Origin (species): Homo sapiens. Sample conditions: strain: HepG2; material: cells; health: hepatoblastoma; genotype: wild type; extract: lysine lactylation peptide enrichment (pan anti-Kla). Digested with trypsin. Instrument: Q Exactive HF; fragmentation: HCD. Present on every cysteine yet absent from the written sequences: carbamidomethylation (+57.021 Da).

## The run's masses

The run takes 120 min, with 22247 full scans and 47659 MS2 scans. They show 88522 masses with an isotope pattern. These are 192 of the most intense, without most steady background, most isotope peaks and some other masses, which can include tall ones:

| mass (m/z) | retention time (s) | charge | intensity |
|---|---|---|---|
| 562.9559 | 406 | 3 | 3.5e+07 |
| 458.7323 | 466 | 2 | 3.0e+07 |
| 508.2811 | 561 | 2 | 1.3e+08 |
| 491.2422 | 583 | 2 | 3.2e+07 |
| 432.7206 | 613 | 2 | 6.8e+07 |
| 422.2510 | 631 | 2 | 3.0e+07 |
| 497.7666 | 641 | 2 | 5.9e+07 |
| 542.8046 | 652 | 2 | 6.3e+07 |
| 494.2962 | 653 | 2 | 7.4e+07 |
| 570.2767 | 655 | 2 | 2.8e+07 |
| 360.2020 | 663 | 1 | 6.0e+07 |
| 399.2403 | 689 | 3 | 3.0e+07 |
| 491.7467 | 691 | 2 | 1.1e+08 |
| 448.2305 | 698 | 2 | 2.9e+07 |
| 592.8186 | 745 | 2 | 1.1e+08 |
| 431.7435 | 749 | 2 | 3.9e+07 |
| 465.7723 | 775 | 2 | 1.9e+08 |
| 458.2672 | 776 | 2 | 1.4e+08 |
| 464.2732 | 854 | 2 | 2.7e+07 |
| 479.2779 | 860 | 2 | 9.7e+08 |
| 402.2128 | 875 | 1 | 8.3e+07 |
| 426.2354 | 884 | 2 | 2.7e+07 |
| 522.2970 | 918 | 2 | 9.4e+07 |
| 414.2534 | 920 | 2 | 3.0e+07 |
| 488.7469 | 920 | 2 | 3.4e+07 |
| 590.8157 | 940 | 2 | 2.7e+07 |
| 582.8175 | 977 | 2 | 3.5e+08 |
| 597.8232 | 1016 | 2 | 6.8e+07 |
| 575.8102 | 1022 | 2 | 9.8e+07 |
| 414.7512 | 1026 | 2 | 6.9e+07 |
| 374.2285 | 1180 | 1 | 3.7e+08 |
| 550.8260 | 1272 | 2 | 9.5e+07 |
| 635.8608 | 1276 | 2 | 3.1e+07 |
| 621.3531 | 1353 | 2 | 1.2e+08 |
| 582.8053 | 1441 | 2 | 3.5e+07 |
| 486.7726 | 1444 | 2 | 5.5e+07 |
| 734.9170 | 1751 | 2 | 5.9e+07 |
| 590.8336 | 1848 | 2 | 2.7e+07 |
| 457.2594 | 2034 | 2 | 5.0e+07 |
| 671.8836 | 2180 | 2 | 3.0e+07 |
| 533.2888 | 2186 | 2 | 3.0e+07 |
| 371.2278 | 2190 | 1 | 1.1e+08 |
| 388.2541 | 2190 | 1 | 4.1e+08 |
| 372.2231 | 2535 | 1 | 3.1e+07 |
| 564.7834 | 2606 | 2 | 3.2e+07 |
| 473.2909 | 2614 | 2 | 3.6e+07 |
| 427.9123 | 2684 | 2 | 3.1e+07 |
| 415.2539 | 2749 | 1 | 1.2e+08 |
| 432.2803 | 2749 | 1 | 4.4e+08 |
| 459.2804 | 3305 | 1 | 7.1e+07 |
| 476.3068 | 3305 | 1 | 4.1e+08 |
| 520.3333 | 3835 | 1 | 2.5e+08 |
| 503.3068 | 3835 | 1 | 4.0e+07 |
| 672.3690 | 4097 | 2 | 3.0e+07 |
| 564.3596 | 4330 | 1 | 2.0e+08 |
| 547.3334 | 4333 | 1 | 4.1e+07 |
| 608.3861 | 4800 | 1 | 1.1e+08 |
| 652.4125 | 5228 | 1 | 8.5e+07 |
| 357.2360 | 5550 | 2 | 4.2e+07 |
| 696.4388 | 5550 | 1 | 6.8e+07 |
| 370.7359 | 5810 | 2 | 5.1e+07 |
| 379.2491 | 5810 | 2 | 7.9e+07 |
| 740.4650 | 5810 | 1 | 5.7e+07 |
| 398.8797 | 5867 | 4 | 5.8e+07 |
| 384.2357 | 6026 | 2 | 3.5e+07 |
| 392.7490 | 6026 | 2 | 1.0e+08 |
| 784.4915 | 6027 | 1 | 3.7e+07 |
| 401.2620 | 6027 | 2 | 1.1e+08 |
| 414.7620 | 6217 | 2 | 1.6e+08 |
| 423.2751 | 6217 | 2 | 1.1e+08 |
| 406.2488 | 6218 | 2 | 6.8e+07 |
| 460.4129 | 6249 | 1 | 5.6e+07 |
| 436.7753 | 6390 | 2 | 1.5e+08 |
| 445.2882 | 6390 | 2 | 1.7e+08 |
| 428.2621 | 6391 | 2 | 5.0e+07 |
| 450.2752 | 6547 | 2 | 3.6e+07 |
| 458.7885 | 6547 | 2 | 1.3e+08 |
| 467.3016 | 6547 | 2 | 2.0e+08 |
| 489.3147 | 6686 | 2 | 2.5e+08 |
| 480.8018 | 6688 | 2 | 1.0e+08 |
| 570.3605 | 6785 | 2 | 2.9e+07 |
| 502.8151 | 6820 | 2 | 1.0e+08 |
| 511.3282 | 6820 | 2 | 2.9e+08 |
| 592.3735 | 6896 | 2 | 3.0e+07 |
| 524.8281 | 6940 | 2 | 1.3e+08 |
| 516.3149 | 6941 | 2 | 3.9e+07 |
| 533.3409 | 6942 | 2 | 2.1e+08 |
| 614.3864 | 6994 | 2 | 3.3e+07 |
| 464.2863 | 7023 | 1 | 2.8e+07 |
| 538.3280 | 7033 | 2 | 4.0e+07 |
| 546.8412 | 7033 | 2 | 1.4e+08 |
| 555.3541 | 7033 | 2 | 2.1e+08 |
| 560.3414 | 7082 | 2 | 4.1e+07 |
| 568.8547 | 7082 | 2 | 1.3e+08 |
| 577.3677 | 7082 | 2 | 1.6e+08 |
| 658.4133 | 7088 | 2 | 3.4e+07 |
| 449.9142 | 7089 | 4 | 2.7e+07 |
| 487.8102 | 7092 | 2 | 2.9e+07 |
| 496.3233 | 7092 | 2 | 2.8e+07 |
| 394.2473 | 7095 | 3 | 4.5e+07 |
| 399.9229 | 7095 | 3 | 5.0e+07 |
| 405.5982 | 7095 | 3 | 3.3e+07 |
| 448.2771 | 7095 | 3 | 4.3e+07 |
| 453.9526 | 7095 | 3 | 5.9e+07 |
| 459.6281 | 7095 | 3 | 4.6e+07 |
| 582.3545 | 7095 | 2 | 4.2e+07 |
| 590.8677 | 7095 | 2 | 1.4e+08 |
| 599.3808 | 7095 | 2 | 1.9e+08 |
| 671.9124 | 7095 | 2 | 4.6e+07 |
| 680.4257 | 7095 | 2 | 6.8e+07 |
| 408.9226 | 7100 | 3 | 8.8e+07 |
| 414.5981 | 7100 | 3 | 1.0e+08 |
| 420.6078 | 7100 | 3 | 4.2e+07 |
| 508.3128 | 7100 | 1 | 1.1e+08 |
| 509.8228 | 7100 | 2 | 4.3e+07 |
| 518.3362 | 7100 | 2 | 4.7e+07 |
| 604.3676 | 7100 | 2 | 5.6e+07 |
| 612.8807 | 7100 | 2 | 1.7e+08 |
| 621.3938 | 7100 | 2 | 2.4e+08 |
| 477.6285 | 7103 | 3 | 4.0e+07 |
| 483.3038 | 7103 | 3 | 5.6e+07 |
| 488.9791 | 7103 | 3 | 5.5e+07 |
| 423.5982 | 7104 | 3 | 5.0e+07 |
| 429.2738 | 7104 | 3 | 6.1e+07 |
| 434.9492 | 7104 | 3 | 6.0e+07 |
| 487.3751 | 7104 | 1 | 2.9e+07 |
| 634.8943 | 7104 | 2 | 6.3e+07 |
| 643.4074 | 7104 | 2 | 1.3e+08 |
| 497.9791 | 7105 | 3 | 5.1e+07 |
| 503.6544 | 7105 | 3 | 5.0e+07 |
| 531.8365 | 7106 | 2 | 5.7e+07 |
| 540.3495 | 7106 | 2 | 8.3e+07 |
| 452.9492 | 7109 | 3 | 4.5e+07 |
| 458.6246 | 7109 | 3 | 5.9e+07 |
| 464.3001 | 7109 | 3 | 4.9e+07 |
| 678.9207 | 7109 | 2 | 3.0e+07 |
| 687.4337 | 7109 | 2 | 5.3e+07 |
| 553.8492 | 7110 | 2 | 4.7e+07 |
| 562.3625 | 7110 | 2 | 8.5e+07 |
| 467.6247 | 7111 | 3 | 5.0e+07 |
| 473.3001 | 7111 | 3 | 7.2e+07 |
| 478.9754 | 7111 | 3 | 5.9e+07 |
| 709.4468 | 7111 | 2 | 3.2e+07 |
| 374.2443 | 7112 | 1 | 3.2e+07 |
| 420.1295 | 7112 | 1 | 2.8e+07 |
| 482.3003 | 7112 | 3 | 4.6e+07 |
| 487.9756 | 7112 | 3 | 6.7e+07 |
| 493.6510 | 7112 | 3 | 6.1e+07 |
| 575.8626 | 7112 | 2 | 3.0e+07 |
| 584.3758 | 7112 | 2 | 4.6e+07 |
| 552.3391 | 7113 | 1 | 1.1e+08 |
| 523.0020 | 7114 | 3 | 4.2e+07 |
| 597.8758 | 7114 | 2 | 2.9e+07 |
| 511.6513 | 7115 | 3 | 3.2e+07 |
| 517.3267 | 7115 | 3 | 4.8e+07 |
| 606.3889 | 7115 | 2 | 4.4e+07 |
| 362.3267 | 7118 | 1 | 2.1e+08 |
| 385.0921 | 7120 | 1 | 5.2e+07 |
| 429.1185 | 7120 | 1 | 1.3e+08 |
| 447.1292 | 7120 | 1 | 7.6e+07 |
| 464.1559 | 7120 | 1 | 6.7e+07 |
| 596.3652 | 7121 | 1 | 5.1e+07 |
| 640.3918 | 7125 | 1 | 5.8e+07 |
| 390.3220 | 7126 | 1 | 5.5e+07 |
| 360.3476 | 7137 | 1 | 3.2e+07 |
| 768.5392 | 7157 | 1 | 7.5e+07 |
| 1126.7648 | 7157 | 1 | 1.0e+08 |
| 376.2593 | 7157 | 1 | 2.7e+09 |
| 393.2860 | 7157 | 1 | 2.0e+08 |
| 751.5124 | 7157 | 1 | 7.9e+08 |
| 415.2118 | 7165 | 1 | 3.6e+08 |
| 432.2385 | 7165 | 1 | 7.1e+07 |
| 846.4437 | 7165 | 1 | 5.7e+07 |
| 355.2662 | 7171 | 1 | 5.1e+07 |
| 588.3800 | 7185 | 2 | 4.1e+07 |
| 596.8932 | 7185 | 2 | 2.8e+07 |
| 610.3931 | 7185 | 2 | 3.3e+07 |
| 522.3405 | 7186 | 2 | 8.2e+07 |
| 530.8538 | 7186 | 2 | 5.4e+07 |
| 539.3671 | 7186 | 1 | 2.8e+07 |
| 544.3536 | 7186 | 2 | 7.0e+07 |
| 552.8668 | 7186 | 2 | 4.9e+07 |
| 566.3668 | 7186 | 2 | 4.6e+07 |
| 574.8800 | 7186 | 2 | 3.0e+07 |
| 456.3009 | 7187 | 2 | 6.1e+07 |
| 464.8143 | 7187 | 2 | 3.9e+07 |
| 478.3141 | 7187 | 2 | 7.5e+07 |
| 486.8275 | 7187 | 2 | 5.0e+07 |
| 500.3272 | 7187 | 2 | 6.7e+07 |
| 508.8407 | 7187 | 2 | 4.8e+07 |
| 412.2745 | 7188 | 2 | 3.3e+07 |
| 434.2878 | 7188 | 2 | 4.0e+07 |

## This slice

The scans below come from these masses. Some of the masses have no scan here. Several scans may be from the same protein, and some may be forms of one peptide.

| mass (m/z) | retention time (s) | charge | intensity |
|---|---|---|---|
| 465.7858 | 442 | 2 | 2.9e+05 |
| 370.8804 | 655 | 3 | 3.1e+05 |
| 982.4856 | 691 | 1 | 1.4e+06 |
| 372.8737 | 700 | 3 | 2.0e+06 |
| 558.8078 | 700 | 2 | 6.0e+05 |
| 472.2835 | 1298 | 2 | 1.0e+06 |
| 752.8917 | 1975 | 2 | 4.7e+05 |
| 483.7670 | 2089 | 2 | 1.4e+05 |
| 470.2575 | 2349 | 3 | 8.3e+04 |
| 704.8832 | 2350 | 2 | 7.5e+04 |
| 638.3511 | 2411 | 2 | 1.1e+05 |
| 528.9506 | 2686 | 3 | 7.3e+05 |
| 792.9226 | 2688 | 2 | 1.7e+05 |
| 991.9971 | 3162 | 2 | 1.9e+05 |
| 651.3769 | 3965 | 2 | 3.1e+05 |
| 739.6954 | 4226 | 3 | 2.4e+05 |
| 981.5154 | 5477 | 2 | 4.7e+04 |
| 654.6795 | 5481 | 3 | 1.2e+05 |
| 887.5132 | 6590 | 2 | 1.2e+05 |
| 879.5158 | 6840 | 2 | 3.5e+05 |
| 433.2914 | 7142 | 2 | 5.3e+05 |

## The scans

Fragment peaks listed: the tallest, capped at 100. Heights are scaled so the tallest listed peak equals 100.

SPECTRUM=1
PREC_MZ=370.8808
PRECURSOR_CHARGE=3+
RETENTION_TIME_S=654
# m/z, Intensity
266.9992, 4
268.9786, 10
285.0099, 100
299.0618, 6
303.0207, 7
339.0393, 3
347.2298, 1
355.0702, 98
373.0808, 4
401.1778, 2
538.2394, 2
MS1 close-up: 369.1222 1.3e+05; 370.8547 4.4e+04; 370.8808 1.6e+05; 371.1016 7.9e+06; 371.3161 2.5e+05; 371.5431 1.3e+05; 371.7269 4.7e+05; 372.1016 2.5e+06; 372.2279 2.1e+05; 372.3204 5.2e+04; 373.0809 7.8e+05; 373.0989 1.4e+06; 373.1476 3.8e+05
Leading candidate: RDEHLLK(+72.02)K
Reliability: 0.35
Assigned peaks: b3 at 401.1778; b4 at 538.2394; y2 at 347.2298

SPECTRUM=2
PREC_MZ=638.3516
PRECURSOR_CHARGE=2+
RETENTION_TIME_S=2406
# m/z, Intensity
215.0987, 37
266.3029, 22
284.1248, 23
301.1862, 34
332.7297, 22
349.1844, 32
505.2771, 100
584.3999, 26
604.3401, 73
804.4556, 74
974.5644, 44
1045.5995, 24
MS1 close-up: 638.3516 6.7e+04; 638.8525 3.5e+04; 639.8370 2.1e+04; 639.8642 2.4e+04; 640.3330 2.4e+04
Leading candidate: ETAGLK(+72.02)VGVSSR
Reliability: 0.90
Assigned peaks: y5 at 505.2771; y7 at 804.4556; y6 at 604.3401; y9 at 974.5644; y3 at 349.1844; y10 at 1045.5995; b3-H2O at 284.1248

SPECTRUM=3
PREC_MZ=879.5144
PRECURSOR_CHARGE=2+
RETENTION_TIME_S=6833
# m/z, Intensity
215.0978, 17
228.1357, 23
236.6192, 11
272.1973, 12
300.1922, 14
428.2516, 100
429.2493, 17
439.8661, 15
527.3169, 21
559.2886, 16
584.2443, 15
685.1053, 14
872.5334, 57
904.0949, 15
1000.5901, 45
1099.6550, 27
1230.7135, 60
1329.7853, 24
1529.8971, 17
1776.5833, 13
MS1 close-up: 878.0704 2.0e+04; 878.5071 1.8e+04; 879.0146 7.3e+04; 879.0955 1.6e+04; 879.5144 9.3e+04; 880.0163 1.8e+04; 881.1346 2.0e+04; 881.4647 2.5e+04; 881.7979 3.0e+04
Leading candidate: VQK(+72.02)VMVQPINLIFR via the M+1 peak
Reliability: 0.40
Assigned peaks: b3 at 428.2516; y10 at 1230.7135; y7 at 872.5334; y8 at 1000.5901; y9 at 1099.6550; y11 at 1329.7853; b2 at 228.1357; b4 at 527.3169; y12 at 1529.8971; int QK(+72.02)VM at 559.2886; int K(+72.02)V at 300.1922; int K(+72.02)V-CO at 272.1973

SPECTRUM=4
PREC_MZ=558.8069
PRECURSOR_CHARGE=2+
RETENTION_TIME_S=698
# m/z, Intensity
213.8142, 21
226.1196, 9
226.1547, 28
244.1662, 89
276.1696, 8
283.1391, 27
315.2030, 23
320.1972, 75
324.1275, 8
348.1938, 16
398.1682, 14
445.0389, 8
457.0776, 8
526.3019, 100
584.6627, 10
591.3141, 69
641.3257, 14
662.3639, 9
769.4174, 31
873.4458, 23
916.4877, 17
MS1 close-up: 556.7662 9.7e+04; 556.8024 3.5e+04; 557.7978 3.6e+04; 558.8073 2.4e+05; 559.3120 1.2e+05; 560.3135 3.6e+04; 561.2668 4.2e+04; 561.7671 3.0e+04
Leading candidate: K(+72.02)FKDPNAPK
Reliability: 0.90
Assigned peaks: y5 at 526.3019; y2 at 244.1662; a2 at 320.1972; b4 at 591.3141; y7 at 769.4174; y2-H2O at 226.1547; int PNA at 283.1391; y3 at 315.2030; b7 at 873.4458; y8 at 916.4877; b2 at 348.1938; y6 at 641.3257; int DPNA at 398.1682; int FK at 276.1696

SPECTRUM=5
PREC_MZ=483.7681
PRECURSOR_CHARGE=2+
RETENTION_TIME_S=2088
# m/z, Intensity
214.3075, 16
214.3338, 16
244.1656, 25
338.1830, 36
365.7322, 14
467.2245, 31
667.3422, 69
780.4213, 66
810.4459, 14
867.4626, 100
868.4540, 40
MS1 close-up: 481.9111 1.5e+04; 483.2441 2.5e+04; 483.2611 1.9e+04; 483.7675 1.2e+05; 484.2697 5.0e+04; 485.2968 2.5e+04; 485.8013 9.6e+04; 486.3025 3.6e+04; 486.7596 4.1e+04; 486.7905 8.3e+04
Leading candidate: VSLK(+72.02)EYR
Reliability: 0.90
Assigned peaks: y6 at 867.4626; y4 at 667.3422; y5 at 780.4213; y2 at 338.1830; y3 at 467.2245

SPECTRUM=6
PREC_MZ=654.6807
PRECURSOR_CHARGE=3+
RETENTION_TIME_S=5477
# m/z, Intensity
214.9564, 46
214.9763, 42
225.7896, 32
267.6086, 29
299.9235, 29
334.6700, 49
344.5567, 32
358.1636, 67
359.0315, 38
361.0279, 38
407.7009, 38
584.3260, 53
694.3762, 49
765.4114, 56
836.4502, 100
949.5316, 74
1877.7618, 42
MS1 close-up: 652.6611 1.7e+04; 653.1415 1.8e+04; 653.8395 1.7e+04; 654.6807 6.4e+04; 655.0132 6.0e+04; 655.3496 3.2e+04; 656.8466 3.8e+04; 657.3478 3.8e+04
Leading candidate: IEDLSQQAQLAAAEK(+72.02)FK
Reliability: 0.35
Assigned peaks: y7 at 836.4502; y8 at 949.5316; b3 at 358.1636; y6 at 765.4114; y5 at 694.3762

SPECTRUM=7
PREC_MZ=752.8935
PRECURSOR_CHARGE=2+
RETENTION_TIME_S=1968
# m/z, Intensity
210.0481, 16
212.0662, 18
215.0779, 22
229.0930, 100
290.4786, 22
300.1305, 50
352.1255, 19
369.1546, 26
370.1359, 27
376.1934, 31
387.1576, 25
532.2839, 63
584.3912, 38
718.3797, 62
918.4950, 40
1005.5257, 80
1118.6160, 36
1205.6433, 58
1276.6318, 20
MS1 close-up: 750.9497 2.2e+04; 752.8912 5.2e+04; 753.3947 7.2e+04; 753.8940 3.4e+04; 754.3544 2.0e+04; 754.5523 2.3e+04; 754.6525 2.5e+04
Leading candidate: NNASLSK(+72.02)SVGVSNR
Reliability: 0.90
Assigned peaks: b2 at 229.0930; y9 at 1005.5257; y5 at 532.2839; y7 at 718.3797; y11 at 1205.6433; b3 at 300.1305; y8 at 918.4950; y10 at 1118.6160; y3 at 376.1934; b4-NH3 at 370.1359; b4-H2O at 369.1546; b4 at 387.1576; b2-NH3 at 212.0662

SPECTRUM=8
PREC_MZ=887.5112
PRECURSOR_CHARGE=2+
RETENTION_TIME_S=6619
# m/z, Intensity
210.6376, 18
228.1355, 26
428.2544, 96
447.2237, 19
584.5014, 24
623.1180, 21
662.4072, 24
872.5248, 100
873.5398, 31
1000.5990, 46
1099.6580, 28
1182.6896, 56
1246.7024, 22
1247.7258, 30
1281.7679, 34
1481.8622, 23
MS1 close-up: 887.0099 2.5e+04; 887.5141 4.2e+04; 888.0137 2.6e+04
Leading candidate: VQK(+72.02)VM(+15.99)VQPINLIFR via the M+1 peak
Reliability: 0.90
Assigned peaks: y7 at 872.5248; b3 at 428.2544; y8 at 1000.5990; y11-CH4SO at 1281.7679; y9 at 1099.6580; b2 at 228.1355; y5 at 662.4072; y10 at 1246.7024

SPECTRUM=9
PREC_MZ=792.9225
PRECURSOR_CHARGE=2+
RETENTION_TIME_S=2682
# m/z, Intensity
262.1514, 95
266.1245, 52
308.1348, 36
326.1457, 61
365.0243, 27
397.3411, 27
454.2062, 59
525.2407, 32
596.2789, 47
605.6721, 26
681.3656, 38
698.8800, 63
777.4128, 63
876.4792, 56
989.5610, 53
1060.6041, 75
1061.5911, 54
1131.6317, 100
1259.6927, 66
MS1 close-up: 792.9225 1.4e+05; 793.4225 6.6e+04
Leading candidate: STHQAAIVSK(+72.02)IDSR
Reliability: 0.85
Assigned peaks: y10 at 1131.6317; y2 at 262.1514; y9 at 1060.6041; y11 at 1259.6927; y6 at 777.4128; y12^2 at 698.8800; b3 at 326.1457; b4 at 454.2062; y7 at 876.4792; y8 at 989.5610; int HQ at 266.1245; b6 at 596.2789; b3-H2O at 308.1348; b5 at 525.2407

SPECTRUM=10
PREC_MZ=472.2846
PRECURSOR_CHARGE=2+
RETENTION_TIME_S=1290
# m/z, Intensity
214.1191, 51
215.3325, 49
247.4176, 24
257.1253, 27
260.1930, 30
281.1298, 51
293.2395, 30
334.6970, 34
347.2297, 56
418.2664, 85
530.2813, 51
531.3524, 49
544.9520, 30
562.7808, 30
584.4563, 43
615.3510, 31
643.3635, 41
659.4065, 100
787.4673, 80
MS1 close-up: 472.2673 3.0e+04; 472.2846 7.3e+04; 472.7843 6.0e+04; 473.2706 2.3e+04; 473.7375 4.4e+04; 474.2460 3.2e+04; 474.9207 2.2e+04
Leading candidate: GVGAGAIAK(+72.02)K
Reliability: 0.85
Close rivals: GVGAGAIAKK(+72.02) [0.05]
The fragments leave the site open.
Assigned peaks (best match): y6 at 659.4065; y3 at 418.2664; y8 at 787.4673; y2 at 347.2297; b3 at 214.1191; y4 at 531.3524; int GAGA at 257.1253

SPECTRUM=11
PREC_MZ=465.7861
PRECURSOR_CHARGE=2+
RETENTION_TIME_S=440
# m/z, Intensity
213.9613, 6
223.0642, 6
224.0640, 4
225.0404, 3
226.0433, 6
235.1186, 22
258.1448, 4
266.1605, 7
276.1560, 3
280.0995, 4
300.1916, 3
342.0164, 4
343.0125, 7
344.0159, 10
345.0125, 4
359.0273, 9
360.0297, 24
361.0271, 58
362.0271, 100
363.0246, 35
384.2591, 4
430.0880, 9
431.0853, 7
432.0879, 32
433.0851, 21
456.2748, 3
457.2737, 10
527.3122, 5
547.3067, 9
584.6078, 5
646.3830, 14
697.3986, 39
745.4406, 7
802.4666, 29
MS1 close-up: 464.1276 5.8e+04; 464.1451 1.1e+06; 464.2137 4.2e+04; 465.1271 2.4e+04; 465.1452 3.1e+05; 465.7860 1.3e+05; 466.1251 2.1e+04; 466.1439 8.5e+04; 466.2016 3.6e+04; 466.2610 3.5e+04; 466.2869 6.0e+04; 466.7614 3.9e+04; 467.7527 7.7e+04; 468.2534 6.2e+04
Leading candidate: KGVVK(+72.02)AEK
Reliability: 0.90
Assigned peaks: y7 at 802.4666; y5 at 646.3830; parent-NH3^2 at 457.2737; y4 at 547.3067; y6 at 745.4406; b4 at 384.2591; y2-H2O at 258.1448; y2 at 276.1560

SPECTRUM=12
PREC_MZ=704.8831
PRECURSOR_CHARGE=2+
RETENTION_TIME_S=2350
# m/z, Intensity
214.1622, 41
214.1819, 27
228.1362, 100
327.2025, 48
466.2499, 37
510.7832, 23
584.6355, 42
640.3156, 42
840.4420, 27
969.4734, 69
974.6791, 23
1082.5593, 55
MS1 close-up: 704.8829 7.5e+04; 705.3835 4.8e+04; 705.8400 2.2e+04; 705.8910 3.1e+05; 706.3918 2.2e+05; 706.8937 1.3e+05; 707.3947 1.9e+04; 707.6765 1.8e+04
Leading candidate: LNVLEK(+72.02)SSPGHR
Reliability: 0.90
Assigned peaks: b2 at 228.1362; y8 at 969.4734; y9 at 1082.5593; b3 at 327.2025; y6 at 640.3156; y4 at 466.2499

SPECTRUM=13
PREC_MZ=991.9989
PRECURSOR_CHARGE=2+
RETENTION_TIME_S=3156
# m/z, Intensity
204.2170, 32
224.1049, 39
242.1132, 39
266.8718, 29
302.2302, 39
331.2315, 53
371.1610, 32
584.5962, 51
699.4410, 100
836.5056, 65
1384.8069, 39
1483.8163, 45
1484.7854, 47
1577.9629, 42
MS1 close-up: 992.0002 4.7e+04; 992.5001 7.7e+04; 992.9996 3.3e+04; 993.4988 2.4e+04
Leading candidate: GPSEETGGAVFDHPAK(+72.02)IAK
Reliability: 0.35
Assigned peaks: y6 at 699.4410; y7 at 836.5056; y3 at 331.2315; y14 at 1483.8163; b3-H2O at 224.1049; b3 at 242.1132; b4 at 371.1610

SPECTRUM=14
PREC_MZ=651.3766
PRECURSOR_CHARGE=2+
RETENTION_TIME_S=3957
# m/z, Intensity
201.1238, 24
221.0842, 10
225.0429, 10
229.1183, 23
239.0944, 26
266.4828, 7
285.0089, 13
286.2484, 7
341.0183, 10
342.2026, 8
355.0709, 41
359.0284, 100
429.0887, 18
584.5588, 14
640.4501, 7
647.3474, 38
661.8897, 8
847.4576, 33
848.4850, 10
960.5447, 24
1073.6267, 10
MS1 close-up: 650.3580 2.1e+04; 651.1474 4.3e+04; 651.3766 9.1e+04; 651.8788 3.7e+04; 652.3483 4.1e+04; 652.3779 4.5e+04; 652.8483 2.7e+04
Leading candidate: EVLLK(+72.02)TNLSGR
Reliability: 0.40
Assigned peaks: y6 at 647.3474; y7 at 847.4576; y8 at 960.5447; a2 at 201.1238; b2 at 229.1183; y9 at 1073.6267; b3 at 342.2026

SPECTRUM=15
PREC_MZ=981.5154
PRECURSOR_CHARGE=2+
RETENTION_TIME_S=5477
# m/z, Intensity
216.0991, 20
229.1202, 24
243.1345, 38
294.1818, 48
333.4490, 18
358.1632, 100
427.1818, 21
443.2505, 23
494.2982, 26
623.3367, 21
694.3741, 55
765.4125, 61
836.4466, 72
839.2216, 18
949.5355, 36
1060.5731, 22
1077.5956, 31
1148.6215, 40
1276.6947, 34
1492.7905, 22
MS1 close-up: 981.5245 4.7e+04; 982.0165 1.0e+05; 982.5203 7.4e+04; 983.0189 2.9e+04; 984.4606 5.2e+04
Leading candidate: IEDLSQQAQLAAAEK(+72.02)FK
Reliability: 0.90
Assigned peaks: b3 at 358.1632; y7 at 836.4466; y6 at 765.4125; y5 at 694.3741; y2 at 294.1818; y10 at 1148.6215; b2 at 243.1345; y8 at 949.5355; y11 at 1276.6947; y9 at 1077.5956; y3 at 494.2982; int DL at 229.1202; y9-NH3 at 1060.5731; y4 at 623.3367; int SQ at 216.0991

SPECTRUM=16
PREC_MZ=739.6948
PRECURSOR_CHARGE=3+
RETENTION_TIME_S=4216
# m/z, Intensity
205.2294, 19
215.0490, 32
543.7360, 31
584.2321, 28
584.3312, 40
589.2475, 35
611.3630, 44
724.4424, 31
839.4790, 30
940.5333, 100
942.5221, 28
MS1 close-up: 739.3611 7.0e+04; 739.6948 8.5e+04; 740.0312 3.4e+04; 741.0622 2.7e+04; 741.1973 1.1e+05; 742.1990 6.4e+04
Leading candidate: K(+72.02)PTDGASSSNCVTDISHLVR via the M+1 peak
Reliability: 0.40
Assigned peaks: y8 at 940.5333; y5 at 611.3630; b11^2 at 589.2475; y6 at 724.4424; y7 at 839.4790

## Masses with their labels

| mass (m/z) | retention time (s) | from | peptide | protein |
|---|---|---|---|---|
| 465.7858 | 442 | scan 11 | KGVVK(+72.02)AEK | HMGB1 (or a close relative) |
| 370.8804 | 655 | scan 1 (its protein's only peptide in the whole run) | RDEHLLK(+72.02)K (only a guess) | KPNA3, if the peptide is right (rests on one peptide) |
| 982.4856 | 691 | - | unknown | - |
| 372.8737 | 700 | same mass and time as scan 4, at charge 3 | K(+72.02)FKDPNAPK | HMGB1 (or a close relative) |
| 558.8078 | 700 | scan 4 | K(+72.02)FKDPNAPK | HMGB1 (or a close relative) |
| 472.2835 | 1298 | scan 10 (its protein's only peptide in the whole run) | GVGAGAIAK(+72.02)K (site uncertain) | SNF8 (rests on one peptide) |
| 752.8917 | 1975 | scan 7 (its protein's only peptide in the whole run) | NNASLSK(+72.02)SVGVSNR | GIGYF2 (rests on one peptide) |
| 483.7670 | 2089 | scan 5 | VSLK(+72.02)EYR | CCNT1 |
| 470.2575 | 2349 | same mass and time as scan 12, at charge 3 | LNVLEK(+72.02)SSPGHR | EEF1D |
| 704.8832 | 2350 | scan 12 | LNVLEK(+72.02)SSPGHR | EEF1D |
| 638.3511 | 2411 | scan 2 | ETAGLK(+72.02)VGVSSR | CALD1 |
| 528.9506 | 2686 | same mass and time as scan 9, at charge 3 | STHQAAIVSK(+72.02)IDSR | CALD1 |
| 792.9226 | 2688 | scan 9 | STHQAAIVSK(+72.02)IDSR | CALD1 |
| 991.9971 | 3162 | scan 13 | GPSEETGGAVFDHPAK(+72.02)IAK (only a guess) | CCNT1, if the peptide is right |
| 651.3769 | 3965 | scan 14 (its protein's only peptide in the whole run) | EVLLK(+72.02)TNLSGR (only a guess) | PPP4R3A, if the peptide is right (rests on one peptide) |
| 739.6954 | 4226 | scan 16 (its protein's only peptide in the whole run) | K(+72.02)PTDGASSSNCVTDISHLVR via the M+1 peak (only a guess) | NASP, if the peptide is right (rests on one peptide) |
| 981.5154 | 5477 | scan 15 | IEDLSQQAQLAAAEK(+72.02)FK | NACA |
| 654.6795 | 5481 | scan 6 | IEDLSQQAQLAAAEK(+72.02)FK (only a guess) | NACA, if the peptide is right |
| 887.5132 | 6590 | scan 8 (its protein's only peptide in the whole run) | VQK(+72.02)VM(+15.99)VQPINLIFR via the M+1 peak | SNRPE (rests on one peptide) |
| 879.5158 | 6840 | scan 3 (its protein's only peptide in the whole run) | VQK(+72.02)VMVQPINLIFR via the M+1 peak (only a guess) | SNRPE, if the peptide is right (rests on one peptide) |
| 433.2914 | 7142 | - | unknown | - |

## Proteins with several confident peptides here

- Scans 2 and 9: 2 peptides of Caldesmon (CALD1, Q05682). These scans cover residues 665-678 and 734-745 of its 793 residues.
- Scans 4 and 11: 2 peptides of High mobility group protein B1 (HMGB1, P09429). These scans cover residues 88-96 and 173-180 of its 215 residues. Each could also come from a close relative.